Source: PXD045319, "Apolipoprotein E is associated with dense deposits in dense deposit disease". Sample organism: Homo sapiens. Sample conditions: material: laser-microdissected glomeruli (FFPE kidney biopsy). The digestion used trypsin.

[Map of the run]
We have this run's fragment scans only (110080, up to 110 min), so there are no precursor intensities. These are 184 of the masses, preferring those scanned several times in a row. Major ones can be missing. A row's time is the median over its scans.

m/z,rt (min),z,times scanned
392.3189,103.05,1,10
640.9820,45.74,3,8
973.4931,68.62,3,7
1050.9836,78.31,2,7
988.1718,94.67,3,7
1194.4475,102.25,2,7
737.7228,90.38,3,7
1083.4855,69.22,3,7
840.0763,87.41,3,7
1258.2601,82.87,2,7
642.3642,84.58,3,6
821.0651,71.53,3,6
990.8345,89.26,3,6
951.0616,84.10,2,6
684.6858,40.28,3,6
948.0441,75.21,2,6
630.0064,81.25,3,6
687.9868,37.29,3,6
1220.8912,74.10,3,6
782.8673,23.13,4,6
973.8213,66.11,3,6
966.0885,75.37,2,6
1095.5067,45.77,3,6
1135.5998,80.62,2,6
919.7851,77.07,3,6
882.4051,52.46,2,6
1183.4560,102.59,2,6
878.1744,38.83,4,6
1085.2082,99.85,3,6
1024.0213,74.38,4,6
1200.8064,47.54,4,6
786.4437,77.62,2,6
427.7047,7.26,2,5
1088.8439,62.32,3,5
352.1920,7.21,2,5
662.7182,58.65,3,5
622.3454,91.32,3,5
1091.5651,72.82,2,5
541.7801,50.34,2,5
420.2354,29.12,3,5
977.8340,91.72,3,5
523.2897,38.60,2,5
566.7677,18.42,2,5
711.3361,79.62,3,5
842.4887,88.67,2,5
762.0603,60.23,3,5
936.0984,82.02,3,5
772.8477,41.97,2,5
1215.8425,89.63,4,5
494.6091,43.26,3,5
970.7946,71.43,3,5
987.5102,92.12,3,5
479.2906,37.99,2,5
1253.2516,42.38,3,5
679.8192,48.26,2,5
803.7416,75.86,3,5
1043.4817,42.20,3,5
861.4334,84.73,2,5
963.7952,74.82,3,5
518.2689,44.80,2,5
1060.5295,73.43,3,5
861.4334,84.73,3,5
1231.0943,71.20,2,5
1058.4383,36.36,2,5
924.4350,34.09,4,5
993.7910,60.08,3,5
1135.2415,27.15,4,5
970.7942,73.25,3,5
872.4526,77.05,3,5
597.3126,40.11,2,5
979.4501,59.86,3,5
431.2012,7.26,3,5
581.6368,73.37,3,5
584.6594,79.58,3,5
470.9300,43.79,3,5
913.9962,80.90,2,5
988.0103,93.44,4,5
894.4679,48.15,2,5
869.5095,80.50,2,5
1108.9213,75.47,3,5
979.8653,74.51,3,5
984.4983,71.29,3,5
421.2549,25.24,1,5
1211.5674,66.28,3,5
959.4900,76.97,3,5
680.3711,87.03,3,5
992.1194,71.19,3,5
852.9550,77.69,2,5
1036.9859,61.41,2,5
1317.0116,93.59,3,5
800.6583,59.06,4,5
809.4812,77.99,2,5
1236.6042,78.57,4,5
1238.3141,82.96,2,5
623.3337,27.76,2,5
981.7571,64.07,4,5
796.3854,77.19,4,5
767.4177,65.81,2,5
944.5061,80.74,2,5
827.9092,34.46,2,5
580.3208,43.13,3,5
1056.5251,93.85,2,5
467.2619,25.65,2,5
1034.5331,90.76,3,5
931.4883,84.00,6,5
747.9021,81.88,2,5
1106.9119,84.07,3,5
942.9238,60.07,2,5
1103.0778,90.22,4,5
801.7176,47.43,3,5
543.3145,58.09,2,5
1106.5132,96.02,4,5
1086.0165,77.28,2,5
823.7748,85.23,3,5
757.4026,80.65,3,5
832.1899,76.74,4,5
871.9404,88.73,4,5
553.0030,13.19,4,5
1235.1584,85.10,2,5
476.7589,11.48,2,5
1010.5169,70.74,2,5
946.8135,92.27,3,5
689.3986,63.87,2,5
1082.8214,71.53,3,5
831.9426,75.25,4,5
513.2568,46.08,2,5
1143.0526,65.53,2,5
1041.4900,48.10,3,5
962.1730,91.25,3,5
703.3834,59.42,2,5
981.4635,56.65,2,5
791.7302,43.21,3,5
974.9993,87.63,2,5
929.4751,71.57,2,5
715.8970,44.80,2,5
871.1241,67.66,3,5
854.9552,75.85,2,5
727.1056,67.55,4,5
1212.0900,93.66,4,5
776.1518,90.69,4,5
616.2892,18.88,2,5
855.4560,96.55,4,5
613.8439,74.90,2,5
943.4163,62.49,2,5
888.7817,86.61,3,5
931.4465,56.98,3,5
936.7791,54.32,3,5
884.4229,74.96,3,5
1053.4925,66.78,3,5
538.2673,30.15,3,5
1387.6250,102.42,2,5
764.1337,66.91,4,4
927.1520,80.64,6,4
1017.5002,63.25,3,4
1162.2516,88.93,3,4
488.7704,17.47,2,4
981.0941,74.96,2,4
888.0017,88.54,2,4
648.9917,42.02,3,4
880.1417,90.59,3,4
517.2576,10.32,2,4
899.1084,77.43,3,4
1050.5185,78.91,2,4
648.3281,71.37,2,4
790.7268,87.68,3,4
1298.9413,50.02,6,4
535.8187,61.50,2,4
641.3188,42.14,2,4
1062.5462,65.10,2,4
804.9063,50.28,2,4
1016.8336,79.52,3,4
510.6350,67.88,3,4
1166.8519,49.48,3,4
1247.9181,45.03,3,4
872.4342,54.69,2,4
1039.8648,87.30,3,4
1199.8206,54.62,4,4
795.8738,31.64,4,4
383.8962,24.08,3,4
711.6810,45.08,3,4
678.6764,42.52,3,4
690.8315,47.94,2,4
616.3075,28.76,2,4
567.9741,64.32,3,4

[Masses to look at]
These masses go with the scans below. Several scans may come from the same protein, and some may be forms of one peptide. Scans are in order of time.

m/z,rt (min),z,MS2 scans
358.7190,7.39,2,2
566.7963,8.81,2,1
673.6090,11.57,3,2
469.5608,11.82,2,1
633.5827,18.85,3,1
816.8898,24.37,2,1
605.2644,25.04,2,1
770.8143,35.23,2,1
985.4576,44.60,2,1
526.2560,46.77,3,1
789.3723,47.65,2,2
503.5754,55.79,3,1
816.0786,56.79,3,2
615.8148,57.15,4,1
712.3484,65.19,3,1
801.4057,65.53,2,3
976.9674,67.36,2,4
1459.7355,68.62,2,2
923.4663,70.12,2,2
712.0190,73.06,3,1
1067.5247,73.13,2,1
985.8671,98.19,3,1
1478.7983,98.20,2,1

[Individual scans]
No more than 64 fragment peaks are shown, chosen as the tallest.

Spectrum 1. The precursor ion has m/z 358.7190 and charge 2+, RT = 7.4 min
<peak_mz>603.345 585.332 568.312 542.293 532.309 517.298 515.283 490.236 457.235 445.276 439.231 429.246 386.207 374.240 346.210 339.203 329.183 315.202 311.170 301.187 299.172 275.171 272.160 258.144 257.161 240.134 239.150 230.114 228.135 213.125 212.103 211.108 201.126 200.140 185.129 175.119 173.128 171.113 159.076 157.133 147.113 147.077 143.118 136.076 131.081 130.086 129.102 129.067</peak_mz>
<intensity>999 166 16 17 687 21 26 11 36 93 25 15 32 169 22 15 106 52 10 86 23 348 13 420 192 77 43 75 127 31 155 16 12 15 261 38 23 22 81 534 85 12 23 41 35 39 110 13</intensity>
Peak annotations:
mz,ion
147.11,y1
275.17,y2
374.24,y3
445.28,y4
532.31,y5
603.35,y6
185.13,b2
272.16,b3
129.10,y1-H2O
130.09,y1-NH3
257.16,y2-H2O
258.14,y2-NH3
515.28,y5-NH3
585.33,y6-H2O
157.13,a2
131.08,internal AS-CO
143.12,internal AV-CO
159.08,internal AS
171.11,internal AV
200.14,internal VQ-CO
212.10,internal ASA-H2O
228.14,internal VQ
230.11,internal ASA
299.17,internal AVQ
329.18,internal ASAV
Possible identities:
  IASAVQK (99%)

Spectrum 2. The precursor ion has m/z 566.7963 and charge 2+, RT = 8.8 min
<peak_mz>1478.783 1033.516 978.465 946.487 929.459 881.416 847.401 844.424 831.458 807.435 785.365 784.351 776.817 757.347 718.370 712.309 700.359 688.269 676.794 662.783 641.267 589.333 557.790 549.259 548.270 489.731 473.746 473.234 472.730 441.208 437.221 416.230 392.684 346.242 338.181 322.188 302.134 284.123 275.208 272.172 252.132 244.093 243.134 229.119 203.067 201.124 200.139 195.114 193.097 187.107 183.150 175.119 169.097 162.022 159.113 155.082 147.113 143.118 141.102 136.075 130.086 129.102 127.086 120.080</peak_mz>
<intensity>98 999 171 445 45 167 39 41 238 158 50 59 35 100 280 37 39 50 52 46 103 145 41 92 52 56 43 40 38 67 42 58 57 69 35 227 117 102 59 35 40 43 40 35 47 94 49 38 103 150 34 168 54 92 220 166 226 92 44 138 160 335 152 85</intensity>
Peak annotations:
mz,ion
147.11,y1
275.21,y2
346.24,y3
589.33,y5
718.37,y6
831.46,y7
416.23,y7++
946.49,y8
473.75,y8++
1033.52,y9
187.11,b2
302.13,b3
129.10,y1-H2O
130.09,y1-NH3
700.36,y6-H2O
929.46,y8-NH3
169.10,b2-H2O
284.12,b3-H2O
159.11,a2
557.79,precursor-H2O++
200.14,internal AK
201.12,internal DL-CO
203.07,internal SD
229.12,internal DL
243.13,internal LE
244.09,internal EN
Possible identities:
  VSDLENEAKK (99%)

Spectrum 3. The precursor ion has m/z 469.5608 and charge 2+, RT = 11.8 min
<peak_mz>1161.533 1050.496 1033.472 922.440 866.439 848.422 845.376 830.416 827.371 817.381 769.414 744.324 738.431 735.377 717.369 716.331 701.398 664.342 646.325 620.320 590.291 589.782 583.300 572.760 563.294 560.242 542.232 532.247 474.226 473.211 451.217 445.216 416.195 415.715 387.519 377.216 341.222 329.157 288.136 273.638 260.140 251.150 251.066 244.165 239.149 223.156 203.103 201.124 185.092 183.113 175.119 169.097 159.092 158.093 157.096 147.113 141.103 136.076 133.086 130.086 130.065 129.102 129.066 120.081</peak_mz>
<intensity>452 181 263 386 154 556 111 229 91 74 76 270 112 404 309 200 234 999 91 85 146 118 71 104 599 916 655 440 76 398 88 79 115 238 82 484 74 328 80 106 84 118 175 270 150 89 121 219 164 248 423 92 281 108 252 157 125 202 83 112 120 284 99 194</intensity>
Peak annotations: none made
Possible identities: none found

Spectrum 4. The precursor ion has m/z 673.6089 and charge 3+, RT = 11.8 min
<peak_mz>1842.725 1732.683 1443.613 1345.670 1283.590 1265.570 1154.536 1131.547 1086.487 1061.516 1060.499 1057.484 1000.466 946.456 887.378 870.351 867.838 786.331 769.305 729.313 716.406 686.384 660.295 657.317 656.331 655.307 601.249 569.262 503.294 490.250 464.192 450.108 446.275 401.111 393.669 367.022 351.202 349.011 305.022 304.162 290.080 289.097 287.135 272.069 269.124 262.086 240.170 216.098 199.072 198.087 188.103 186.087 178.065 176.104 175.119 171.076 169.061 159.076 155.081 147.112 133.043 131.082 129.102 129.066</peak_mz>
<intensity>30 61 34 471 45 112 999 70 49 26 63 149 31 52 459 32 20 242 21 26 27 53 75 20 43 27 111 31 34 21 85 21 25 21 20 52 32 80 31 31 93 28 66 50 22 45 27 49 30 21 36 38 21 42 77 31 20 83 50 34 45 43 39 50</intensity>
Peak annotations:
mz,ion
175.12,y1
304.16,y2
464.19,y3
601.25,y4
729.31,y5
786.33,y6
393.67,y6++
887.38,y7
1000.47,y8
1057.48,y9
1154.54,y10
1283.59,y11
1443.61,y12
1732.68,y14
159.08,b2
287.14,b3
769.31,y6-NH3
870.35,y7-NH3
569.26,y10-NH3++
1265.57,y11-H2O
1842.73,y15-H2O
269.12,b3-H2O
131.08,a2
155.08,internal PG
186.09,internal GQ
262.09,internal C(cam)E-CO
272.07,internal C(cam)E-H2O
289.10,internal QC(cam)
290.08,internal C(cam)E
450.11,internal C(cam)EC(cam)
133.04,immonium C(cam)
Possible identities:
  TGQC(cam)EC(cam)Q(deam)PGITGQHC(cam)ER (99%)

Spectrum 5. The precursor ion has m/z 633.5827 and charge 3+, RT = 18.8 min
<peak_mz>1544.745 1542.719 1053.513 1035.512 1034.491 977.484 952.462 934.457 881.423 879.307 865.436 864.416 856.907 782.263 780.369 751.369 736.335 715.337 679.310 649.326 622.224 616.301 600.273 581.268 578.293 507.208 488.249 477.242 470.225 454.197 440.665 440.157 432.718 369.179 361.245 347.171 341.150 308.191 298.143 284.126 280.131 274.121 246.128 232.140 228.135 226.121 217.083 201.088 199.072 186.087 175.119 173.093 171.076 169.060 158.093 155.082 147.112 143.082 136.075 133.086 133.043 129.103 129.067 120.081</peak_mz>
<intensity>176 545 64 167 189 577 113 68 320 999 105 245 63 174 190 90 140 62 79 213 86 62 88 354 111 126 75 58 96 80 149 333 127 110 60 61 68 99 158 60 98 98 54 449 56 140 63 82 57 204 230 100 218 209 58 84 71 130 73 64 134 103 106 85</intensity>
Peak annotations:
mz,ion
175.12,y1
232.14,y2
622.22,y5
879.31,y7
440.16,y7++
173.09,b2
158.09,y1-NH3
155.08,b2-H2O
226.12,b3-H2O
133.04,immonium C(cam)
Possible identities:
  ATAESASEC(cam)LPC(cam)DC(cam)N(deam)GR (99%)

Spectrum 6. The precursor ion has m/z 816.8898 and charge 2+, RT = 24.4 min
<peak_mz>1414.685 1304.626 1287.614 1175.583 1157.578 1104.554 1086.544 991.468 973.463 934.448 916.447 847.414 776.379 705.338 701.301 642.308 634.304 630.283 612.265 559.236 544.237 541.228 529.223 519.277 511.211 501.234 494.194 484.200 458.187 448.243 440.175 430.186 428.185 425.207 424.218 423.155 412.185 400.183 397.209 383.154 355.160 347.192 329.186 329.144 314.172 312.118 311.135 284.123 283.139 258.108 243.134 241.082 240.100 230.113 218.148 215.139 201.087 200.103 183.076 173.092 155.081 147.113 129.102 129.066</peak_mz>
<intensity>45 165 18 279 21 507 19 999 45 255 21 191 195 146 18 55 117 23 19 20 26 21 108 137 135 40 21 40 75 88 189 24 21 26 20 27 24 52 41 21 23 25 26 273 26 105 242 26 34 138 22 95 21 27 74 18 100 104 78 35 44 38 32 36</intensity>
Peak annotations:
mz,ion
147.11,y1
218.15,y2
347.19,y3
448.24,y4
519.28,y5
634.30,y6
705.34,y7
776.38,y8
847.41,y9
424.22,y9++
934.45,y10
991.47,y11
1104.55,y12
1175.58,y13
1304.63,y14
201.09,b2
329.14,b3
458.19,b4
529.22,b5
642.31,b6
129.10,y1-H2O
329.19,y3-H2O
916.45,y10-H2O
973.46,y11-H2O
1086.54,y12-H2O
1157.58,y13-H2O
1287.61,y14-NH3
1414.69,y15-H2O
183.08,b2-H2O
311.14,b3-H2O
312.12,b3-NH3
440.18,b4-H2O
511.21,b5-H2O
173.09,a2
200.10,internal AQ
230.11,internal SAA
258.11,internal QQ(deam)
314.17,internal Q(deam)AL
400.18,internal AQQ(deam)A
Possible identities:
  EAQQ(deam)ALGSAAADATEAK (99%)

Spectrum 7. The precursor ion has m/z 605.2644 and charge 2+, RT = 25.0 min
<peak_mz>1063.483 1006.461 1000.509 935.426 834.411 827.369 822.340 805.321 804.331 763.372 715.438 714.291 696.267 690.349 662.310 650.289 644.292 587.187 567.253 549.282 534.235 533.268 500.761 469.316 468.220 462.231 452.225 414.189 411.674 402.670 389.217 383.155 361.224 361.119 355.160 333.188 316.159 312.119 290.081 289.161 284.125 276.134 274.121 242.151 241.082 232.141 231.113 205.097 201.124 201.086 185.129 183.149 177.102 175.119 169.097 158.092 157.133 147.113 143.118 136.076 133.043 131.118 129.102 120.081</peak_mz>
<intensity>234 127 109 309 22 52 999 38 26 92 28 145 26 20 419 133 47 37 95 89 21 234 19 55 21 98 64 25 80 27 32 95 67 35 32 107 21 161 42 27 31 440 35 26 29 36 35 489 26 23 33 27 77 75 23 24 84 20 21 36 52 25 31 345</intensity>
Peak annotations:
mz,ion
175.12,y1
289.16,y2
452.23,y3
567.25,y4
714.29,y5
827.37,y6
414.19,y6++
241.08,b2
312.12,b3
383.16,b4
158.09,y1-NH3
650.29,y5-CH4SO
763.37,y6-CH4SO
834.41,y7-CH4SO
284.13,a3
355.16,a4
136.08,immonium Y
Possible identities:
  (pyro)-QEAAIM(ox)DYNR (90%)
Likely also present: FGALC(cam)EAETGR (2+), giving b2 205.10, y2 232.14, b3 276.13, y3 333.19, b4 389.22, y4 462.23, y5 533.27, y6 662.31, y7 822.34, y8 935.43, y9 1006.46, y10 1063.48

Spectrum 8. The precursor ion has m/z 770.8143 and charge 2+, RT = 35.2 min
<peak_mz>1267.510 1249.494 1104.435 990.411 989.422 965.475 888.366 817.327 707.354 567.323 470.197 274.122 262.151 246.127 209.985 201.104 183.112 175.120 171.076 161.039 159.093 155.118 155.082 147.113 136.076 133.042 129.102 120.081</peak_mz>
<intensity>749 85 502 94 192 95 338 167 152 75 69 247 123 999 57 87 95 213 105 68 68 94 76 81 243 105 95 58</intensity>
Peak annotations: none made
Possible identities: unassigned

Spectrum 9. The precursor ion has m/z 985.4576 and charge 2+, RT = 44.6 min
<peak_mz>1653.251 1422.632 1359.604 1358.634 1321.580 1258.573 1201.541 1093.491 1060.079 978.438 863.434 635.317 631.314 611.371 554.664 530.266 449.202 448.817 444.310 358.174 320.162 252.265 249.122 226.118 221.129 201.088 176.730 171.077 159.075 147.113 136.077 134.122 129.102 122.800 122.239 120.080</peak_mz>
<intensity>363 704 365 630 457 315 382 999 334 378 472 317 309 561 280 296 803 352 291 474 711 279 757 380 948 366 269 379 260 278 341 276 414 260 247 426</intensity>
Peak annotations:
mz,ion
147.11,y1
635.32,y5
863.43,y7
978.44,y8
1093.49,y9
1321.58,y11
1422.63,y12
249.12,b2
320.16,b3
449.20,b4
129.10,y1-H2O
1358.63,y12-CH4SO
530.27,b5-H2O
631.31,b6-H2O
221.13,a2
201.09,internal AE
120.08,immonium F
Possible identities:
  TFAEVTDLDN(deam)EVNNM(ox)LK (98%)

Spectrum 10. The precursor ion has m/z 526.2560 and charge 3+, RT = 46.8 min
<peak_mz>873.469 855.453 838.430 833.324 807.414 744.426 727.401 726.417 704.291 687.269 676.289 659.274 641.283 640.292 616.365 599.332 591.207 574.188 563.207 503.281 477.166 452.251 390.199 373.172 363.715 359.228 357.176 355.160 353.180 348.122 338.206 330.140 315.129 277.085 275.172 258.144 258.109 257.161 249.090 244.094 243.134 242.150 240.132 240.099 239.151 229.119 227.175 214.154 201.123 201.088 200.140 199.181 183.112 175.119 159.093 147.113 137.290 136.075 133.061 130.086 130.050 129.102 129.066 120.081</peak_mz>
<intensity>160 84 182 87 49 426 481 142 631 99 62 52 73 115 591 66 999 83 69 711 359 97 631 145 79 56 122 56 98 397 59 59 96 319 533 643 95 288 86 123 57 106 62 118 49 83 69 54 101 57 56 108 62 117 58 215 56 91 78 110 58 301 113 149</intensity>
Peak annotations:
mz,ion
147.11,y1
275.17,y2
390.20,y3
503.28,y4
616.37,y5
744.43,y6
873.47,y7
277.09,b2
348.12,b3
477.17,b4
591.21,b5
704.29,b6
129.10,y1-H2O
130.09,y1-NH3
257.16,y2-H2O
258.14,y2-NH3
373.17,y3-NH3
726.42,y6-H2O
727.40,y6-NH3
363.72,y6-H2O++
855.45,y7-H2O
640.29,b6-CH4SO
687.27,b6-NH3
249.09,a2
199.18,internal LI-CO
201.09,internal EA
201.12,internal ID-CO
214.15,internal QL-CO
227.18,internal LI
229.12,internal ID
240.10,internal EQ-H2O
242.15,internal QL
243.13,internal LE
244.09,internal EN
258.11,internal EQ
315.13,internal AEN
357.18,internal ENL
Possible identities:
  M(ox)EAENLEQLIDQK (99%)

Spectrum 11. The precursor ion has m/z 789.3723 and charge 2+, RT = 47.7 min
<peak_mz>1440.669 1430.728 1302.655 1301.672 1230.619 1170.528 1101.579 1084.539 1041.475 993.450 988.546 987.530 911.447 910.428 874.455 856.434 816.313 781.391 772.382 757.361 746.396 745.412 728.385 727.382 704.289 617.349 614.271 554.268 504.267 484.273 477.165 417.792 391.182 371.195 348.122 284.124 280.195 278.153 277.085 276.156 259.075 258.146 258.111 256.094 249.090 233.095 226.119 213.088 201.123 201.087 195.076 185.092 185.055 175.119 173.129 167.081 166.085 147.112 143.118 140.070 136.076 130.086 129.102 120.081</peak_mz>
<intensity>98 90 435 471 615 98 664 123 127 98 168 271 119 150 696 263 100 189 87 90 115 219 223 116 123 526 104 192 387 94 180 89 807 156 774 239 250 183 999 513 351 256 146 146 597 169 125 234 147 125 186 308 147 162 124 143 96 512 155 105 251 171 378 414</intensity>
Compared with scan 10, the neutral mass is about 0.98 Da heavier. Shared peaks include that scan's b2, b3, b4, b6 and y1. Moved by the same mass: scan 10's y2 to 276.16, y3 to 391.18, y4 to 504.27, y5 to 617.35, y6 to 745.41.
Peak annotations:
mz,ion
147.11,y1
276.16,y2
391.18,y3
504.27,y4
617.35,y5
745.41,y6
874.46,y7
987.53,y8
1101.58,y9
1230.62,y10
1301.67,y11
277.09,b2
348.12,b3
477.17,b4
704.29,b6
129.10,y1-H2O
130.09,y1-NH3
258.15,y2-H2O
728.39,y6-NH3
856.43,y7-H2O
1084.54,y9-NH3
213.09,b2-CH4SO
259.08,b2-H2O
284.12,b3-CH4SO
816.31,b7-NH3
1170.53,b10-NH3
249.09,a2
201.09,internal EA
258.11,internal EQ
371.20,internal LEQ
484.27,internal LEQL
Possible identities:
  M(ox)EAENLEQLIDQ(deam)K (99%)

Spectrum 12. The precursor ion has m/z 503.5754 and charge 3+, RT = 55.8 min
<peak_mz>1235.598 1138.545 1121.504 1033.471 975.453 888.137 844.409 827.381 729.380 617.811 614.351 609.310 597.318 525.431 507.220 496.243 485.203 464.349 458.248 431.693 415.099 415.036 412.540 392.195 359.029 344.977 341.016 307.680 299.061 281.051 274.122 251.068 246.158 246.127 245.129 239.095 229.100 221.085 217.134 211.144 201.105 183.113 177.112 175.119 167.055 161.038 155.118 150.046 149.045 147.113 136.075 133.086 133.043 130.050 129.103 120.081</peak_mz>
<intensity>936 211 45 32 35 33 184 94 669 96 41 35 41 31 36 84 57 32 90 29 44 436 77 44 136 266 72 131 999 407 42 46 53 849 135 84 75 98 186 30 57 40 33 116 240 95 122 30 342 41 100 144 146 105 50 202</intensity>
Peak annotations:
mz,ion
175.12,y1
458.25,y3
614.35,y4
307.68,y4++
729.38,y5
844.41,y6
496.24,y7++
1138.55,y8
1235.60,y9
412.54,y9+++
274.12,b2
827.38,y6-NH3
133.04,a1
246.13,a2
211.14,internal LP
217.13,internal PF-CO
245.13,internal PF
392.20,internal PFF
120.08,immonium F
Possible identities:
  C(cam)LPFFN(deam)DRPWR (99%)

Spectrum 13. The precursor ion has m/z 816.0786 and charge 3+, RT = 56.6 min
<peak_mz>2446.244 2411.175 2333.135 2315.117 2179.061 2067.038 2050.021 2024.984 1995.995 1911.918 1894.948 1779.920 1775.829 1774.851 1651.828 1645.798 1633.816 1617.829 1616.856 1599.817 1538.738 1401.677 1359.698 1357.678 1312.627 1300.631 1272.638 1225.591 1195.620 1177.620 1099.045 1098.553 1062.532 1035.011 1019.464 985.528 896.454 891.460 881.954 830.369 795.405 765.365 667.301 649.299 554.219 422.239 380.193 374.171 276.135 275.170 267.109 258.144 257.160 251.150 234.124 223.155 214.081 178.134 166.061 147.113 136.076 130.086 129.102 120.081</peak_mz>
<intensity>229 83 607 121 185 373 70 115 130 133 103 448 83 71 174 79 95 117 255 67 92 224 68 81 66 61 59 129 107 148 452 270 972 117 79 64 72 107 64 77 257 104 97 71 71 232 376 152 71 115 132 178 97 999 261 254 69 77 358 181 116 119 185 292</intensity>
Peak annotations:
mz,ion
147.11,y1
275.17,y2
422.24,y3
795.41,y6
896.45,y7
1177.62,y10
1616.86,y13
1779.92,y14
1894.95,y15
1996.00,y16
2067.04,y17
2333.14,y19
251.15,b2
380.19,b3
667.30,b6
830.37,b7
1651.83,b14
2024.98,b17
129.10,y1-H2O
130.09,y1-NH3
257.16,y2-H2O
258.14,y2-NH3
1599.82,y13-NH3
881.95,y14-NH3++
2050.02,y17-NH3
2179.06,y18-NH3
2315.12,y19-H2O
649.30,b6-H2O
1633.82,b14-H2O
223.16,a2
267.11,internal HE
276.14,internal FQ
374.17,internal PFE
120.08,immonium F
136.08,immonium Y
Possible identities:
  LHEATDYPWRPALTPFEFQK (99%)

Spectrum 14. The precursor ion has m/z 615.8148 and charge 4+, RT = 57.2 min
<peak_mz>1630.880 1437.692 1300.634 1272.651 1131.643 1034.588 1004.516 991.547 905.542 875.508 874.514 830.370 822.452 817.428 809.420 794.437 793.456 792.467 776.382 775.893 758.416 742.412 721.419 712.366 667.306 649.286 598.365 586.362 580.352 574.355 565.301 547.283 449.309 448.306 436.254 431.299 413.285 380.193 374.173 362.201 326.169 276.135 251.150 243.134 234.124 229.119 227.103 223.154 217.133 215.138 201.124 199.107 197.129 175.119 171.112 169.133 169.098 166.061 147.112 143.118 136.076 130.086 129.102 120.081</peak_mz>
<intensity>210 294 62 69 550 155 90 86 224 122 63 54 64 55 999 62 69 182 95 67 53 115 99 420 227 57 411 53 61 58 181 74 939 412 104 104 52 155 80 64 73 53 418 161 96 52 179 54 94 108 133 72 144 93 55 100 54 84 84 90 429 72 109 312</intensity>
Compared with scan 13, the neutral mass is about 14.02 Da heavier. The peaks in common include scan 13's b2, b3, b6, b7 and y1. Shifted by that mass: scan 13's y6 to 809.42, y13 to 1630.88.
Peak annotations:
mz,ion
147.11,y1
565.30,y4
712.37,y5
809.42,y6
1630.88,y13
251.15,b2
380.19,b3
667.31,b6
830.37,b7
1437.69,b12
775.89,b13++
129.10,y1-H2O
130.09,y1-NH3
547.28,y4-H2O
758.42,y12-H2O++
223.15,a2
721.42,internal PWRPAL
120.08,immonium F
136.08,immonium Y
Possible identities:
  LHEATDYPWRPALTPFE(me)FQK (55%)

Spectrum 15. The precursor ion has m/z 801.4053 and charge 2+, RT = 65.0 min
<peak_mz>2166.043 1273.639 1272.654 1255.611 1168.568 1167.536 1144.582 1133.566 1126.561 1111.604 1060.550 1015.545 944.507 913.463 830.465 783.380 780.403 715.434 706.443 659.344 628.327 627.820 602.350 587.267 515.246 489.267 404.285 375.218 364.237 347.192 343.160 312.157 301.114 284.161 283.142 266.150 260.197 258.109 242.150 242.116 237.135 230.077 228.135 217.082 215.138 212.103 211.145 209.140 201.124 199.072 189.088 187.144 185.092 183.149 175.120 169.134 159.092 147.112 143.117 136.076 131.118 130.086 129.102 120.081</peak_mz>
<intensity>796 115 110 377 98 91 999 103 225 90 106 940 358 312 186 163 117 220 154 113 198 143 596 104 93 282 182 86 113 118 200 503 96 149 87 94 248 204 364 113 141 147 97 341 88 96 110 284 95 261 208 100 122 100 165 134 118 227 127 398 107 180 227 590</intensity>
Peak annotations:
mz,ion
147.11,y1
260.20,y2
375.22,y3
489.27,y4
602.35,y5
715.43,y6
830.47,y7
944.51,y8
1015.55,y9
1144.58,y10
1272.65,y11
217.08,b2
587.27,b5
129.10,y1-H2O
130.09,y1-NH3
1126.56,y10-H2O
1255.61,y11-NH3
627.82,y11-H2O++
199.07,b2-H2O
312.16,b3-H2O
189.09,a2
187.14,internal TL-CO
215.14,internal TL
228.14,internal LN
230.08,internal ND
242.15,internal LQ
258.11,internal QE
301.11,internal AND
343.16,internal NDI
628.33,y11-H2O++ isotope
Possible identities:
  DTLQEANDILNN(deam)LK (95%)
  DTLQEANDILN(deam)NLK (5%)

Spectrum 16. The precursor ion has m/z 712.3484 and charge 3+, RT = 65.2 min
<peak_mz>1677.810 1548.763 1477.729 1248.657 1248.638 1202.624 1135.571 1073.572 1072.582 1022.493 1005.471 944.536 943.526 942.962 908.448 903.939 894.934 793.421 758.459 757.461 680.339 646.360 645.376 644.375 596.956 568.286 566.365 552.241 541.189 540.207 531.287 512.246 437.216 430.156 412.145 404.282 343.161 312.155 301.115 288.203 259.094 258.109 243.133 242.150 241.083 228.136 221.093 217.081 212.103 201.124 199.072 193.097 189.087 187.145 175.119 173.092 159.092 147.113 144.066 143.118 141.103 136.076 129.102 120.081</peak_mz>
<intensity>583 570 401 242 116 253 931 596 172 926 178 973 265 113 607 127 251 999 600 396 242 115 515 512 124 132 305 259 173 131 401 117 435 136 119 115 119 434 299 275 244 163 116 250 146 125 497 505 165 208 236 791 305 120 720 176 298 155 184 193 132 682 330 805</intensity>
Compared with scan 15, this peptide measures about 533.23 Da heavier. Recurring here: that scan's b2. Shifted by that mass: scan 15's y1 to 680.34 (y5 here), y2 to 793.42 (y6 here), y3 to 908.45 (y7 here), y4 to 1022.49 (y8 here), y5 to 1135.57 (y9 here).
Peak annotations:
mz,ion
175.12,y1
437.22,y3
552.24,y4
680.34,y5
793.42,y6
908.45,y7
1022.49,y8
1135.57,y9
568.29,y9++
1248.66,y10
1477.73,y12
1548.76,y13
1677.81,y14
217.08,b2
1005.47,y8-NH3
199.07,b2-H2O
312.16,b3-H2O
189.09,a2
228.14,internal LN
242.15,internal LQ
258.11,internal QE
301.12,internal AND
343.16,internal NDI
430.16,internal EAND
120.08,immonium F
Possible identities:
  DTLQEANDILNN(deam)LKDFDR (98%)

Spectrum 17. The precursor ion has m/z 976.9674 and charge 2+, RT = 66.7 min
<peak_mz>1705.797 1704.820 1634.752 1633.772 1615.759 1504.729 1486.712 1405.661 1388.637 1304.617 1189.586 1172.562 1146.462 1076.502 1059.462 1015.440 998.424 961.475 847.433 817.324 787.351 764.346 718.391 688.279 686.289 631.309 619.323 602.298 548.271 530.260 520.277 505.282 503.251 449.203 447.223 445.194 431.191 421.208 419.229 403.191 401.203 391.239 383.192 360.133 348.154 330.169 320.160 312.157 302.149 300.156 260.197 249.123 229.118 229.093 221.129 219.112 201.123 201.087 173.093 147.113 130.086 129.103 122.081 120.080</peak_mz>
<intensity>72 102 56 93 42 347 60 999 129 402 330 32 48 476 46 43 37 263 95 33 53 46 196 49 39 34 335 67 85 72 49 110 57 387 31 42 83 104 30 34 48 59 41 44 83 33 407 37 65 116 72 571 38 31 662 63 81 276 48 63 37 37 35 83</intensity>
Relative to scan 9, this peptide measures about 16.98 Da lighter. The peaks in common include scan 9's b2, b3, b4 and y1. Moved by the same mass: that scan's y8 to 961.48, y9 to 1076.50, y11 to 1304.62, y12 to 1405.66.
Peak annotations:
mz,ion
147.11,y1
260.20,y2
391.24,y3
505.28,y4
619.32,y5
718.39,y6
847.43,y7
961.48,y8
1076.50,y9
1189.59,y10
1304.62,y11
1405.66,y12
1504.73,y13
1633.77,y14
1704.82,y15
249.12,b2
320.16,b3
449.20,b4
548.27,b5
764.35,b7
129.10,y1-H2O
130.09,y1-NH3
602.30,y5-NH3
1172.56,y10-NH3
1388.64,y12-NH3
1486.71,y13-H2O
1615.76,y14-H2O
302.15,b3-H2O
431.19,b4-H2O
530.26,b5-H2O
631.31,b6-H2O
221.13,a2
421.21,a4
520.28,a5
173.09,internal AE-CO
201.09,internal AE
201.12,internal VT
219.11,internal FA
229.09,internal NN
229.12,internal EV
300.16,internal AEV
312.16,internal EVT-H2O
330.17,internal EVT
348.15,internal FAE
360.13,internal NNM
401.20,internal AEVT
445.19,internal EVTD
447.22,internal FAEV
120.08,immonium F
Possible identities:
  TFAEVTDLDNEVNNMLK (99%)

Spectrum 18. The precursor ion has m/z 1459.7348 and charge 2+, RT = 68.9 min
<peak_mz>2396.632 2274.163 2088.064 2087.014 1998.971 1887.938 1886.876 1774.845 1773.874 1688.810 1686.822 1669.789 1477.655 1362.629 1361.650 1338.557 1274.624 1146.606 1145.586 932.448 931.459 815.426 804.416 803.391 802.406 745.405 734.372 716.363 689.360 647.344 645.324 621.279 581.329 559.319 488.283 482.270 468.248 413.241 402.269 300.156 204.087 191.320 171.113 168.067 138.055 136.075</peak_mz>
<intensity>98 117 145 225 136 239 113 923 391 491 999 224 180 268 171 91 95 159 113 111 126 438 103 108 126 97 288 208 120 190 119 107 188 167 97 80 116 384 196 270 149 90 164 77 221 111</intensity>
Peak annotations:
mz,ion
488.28,y4
559.32,y5
802.41,y7
931.46,y8
1145.59,y10
1274.62,y11
1361.65,y12
1686.82,y15
171.11,b2
300.16,b3
413.24,b4
647.34,b6
734.37,b7
1773.87,b17
1669.79,y15-NH3
716.36,b7-H2O
815.43,b8-H2O
136.08,immonium Y
Possible identities:
  AVEIYASVAQLSPLDSETLENEANNIK (99%)

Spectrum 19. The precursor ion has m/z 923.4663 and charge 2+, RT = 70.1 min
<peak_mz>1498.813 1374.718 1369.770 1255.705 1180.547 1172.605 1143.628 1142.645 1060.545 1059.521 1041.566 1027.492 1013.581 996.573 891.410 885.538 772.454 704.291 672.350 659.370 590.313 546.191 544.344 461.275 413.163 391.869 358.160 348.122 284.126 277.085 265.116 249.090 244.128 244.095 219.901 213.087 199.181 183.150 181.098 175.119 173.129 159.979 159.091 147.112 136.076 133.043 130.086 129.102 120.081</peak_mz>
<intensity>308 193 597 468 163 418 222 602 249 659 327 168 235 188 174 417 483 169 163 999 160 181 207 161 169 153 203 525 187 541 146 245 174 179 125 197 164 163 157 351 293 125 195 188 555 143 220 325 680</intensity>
Relative to scan 10, this peptide measures about 269.17 Da heavier. The peaks in common include that scan's b2, b3, b6 and y1. Moved by the same mass: that scan's y2 to 544.34 (y4 here), y3 to 659.37 (y5 here), y4 to 772.45 (y6 here), y5 to 885.54 (y7 here), y7 to 1142.65 (y9 here).
Peak annotations:
mz,ion
147.11,y1
544.34,y4
659.37,y5
772.45,y6
885.54,y7
1142.65,y9
1369.77,y11
1498.81,y12
277.09,b2
348.12,b3
704.29,b6
129.10,y1-H2O
130.09,y1-NH3
996.57,y8-NH3
213.09,b2-CH4SO
413.16,b4-CH4SO
249.09,a2
Possible identities:
  M(ox)EAENLEQLIDQK(fo)LK (90%)

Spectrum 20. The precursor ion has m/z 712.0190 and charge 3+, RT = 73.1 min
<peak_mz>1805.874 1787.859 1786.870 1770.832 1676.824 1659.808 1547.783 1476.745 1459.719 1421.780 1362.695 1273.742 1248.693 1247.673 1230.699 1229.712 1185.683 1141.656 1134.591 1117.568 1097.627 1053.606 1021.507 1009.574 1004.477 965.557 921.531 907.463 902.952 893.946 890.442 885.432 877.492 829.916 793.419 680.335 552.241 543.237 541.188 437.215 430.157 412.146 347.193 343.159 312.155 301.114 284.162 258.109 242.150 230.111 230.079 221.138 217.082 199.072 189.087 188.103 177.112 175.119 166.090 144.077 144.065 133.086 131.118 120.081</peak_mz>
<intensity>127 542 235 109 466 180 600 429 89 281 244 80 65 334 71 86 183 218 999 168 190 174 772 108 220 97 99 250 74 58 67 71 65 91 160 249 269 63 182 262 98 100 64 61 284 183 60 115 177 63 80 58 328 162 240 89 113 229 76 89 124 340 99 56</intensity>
Relative to scan 16, this peptide measures about 0.99 Da lighter. Shared peaks include scan 16's b2, y1, y3, y4, y5 and y6. Shifted by that mass: that scan's y7 to 907.46, y8 to 1021.51, y9 to 1134.59, y10 to 1247.67, y12 to 1476.75.
Peak annotations:
mz,ion
175.12,y1
437.22,y3
552.24,y4
680.34,y5
793.42,y6
907.46,y7
1021.51,y8
1134.59,y9
1247.67,y10
1362.70,y11
1476.75,y12
1547.78,y13
1676.82,y14
902.95,y15++
217.08,b2
890.44,y7-NH3
1004.48,y8-NH3
1117.57,y9-NH3
1459.72,y12-NH3
1659.81,y14-NH3
829.92,y14-H2O++
1786.87,y15-H2O
1787.86,y15-NH3
893.95,y15-H2O++
199.07,b2-H2O
312.16,b3-H2O
189.09,a2
230.08,internal ND
242.15,internal LQ
258.11,internal QE
301.11,internal AND
343.16,internal NDI
430.16,internal EAND
120.08,immonium F
Possible identities:
  DTLQEANDILNNLKDFDR (99%)

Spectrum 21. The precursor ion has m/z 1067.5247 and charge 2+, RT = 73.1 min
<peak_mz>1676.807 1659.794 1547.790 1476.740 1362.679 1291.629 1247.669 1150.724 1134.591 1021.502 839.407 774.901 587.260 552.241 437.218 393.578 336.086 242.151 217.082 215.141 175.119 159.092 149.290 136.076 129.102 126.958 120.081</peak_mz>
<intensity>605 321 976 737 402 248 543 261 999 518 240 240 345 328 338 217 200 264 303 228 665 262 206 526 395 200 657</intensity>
The same neutral mass as scan 20, at another charge and at about the same time. Recurring here: scan 20's y4, y8, y9, y10, y11, y12, y13 and y14.
Peak annotations:
mz,ion
175.12,y1
437.22,y3
552.24,y4
1021.50,y8
1134.59,y9
1247.67,y10
1362.68,y11
1476.74,y12
1547.79,y13
1676.81,y14
217.08,b2
587.26,b5
1659.79,y14-NH3
215.14,internal TL
242.15,internal LQ
120.08,immonium F
Possible identities:
  DTLQEANDILNNLKDFDR (99%)

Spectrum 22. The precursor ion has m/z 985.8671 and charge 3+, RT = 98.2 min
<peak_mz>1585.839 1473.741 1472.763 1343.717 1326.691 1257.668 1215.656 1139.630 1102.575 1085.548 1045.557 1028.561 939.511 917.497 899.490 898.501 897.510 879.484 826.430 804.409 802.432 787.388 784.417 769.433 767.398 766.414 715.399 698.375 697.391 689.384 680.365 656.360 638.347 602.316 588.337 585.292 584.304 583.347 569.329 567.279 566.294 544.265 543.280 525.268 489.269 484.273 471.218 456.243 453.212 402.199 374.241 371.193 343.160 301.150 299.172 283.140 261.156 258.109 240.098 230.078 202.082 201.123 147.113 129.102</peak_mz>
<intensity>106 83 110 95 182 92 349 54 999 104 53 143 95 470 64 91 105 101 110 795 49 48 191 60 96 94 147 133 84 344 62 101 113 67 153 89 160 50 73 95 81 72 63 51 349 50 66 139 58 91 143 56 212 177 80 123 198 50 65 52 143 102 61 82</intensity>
Peak annotations:
mz,ion
147.11,y1
261.16,y2
374.24,y3
489.27,y4
588.34,y5
689.38,y6
804.41,y7
917.50,y8
1045.56,y9
1102.58,y10
1215.66,y11
1343.72,y12
1472.76,y13
1585.84,y14
202.08,b2
301.15,b3
402.20,b4
602.32,b6
715.40,b7
802.43,b8
1257.67,b12
129.10,y1-H2O
787.39,y7-NH3
899.49,y8-H2O
1085.55,y10-NH3
543.28,y10-NH3++
1326.69,y12-NH3
283.14,b3-H2O
471.22,b5-H2O
584.30,b6-H2O
585.29,b6-NH3
697.39,b7-H2O
698.38,b7-NH3
784.42,b8-H2O
897.51,b9-H2O
201.12,internal VT
230.08,internal ND
240.10,internal EQ-H2O
258.11,internal EQ
299.17,internal QLG
343.16,internal IND
371.19,internal LEQ
456.24,internal IIND
484.27,internal LLEQ
Possible identities:
  NSVTSLLSIINDLLEQLGQLDTVDLNK (99%)

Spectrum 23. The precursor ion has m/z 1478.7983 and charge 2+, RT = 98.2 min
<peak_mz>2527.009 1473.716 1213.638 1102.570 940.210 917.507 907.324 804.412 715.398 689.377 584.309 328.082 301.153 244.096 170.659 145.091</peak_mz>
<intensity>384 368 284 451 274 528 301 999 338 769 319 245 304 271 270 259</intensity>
Peak annotations:
mz,ion
689.38,y6
804.41,y7
917.51,y8
1102.57,y10
301.15,b3
715.40,b7
584.31,b6-H2O
Possible identities:
  NSVTSLLSIINDLLEQLGQLDTVDLNK via the M+1 peak (60%)

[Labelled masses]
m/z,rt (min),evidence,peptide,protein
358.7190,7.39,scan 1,IASAVQK,LAMC1 (or a close relative)
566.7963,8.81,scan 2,VSDLENEAKK,LAMC1
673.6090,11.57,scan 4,TGQC(cam)EC(cam)Q(deam)PGITGQHC(cam)ER,LAMC1
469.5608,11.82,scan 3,unknown,-
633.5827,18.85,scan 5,ATAESASEC(cam)LPC(cam)DC(cam)N(deam)GR,LAMC1
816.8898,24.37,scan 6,EAQQ(deam)ALGSAAADATEAK,LAMC1
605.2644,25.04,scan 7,(pyro)-QEAAIM(ox)DYNR,LAMC1
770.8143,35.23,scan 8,unknown,-
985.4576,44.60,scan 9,TFAEVTDLDN(deam)EVNNM(ox)LK,LAMC1
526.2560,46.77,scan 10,M(ox)EAENLEQLIDQK,LAMC1
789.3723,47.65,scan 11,M(ox)EAENLEQLIDQ(deam)K,LAMC1
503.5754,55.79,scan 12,C(cam)LPFFN(deam)DRPWR,LAMC1
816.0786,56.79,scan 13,LHEATDYPWRPALTPFEFQK,LAMC1
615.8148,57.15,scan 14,LHEATDYPWRPALTPFE(me)FQK (uncertain),"LAMC1, if the peptide is right"
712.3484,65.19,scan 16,DTLQEANDILNN(deam)LKDFDR,LAMC1
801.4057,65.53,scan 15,DTLQEANDILNN(deam)LK (site uncertain),LAMC1
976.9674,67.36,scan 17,TFAEVTDLDNEVNNMLK,LAMC1
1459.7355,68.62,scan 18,AVEIYASVAQLSPLDSETLENEANNIK,LAMC1
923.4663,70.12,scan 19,M(ox)EAENLEQLIDQK(fo)LK,LAMC1
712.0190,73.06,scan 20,DTLQEANDILNNLKDFDR,LAMC1
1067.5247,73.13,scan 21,DTLQEANDILNNLKDFDR,LAMC1
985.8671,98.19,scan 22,NSVTSLLSIINDLLEQLGQLDTVDLNK,LAMC1
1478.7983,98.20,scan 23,NSVTSLLSIINDLLEQLGQLDTVDLNK via the M+1 peak (uncertain),"LAMC1, if the peptide is right"

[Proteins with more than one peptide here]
- Scans 1, 2, 4, 5, 6, 7, 9, 10, 11, 12, 13, 15, 16, 17, 18, 19, 20, 21 and 22: 15 peptides of Laminin subunit gamma-1 (LAMC1, P11047). These scans cover residues 319-329, 331-347, 627-646, 951-967, 1264-1305, 1358-1375, 1407-1423, 1432-1438, 1450-1466, 1508-1534 and 1558-1577 of its 1609 residues. 1 of the peptides could also come from a close relative. Scans 14 and 23 may belong here too.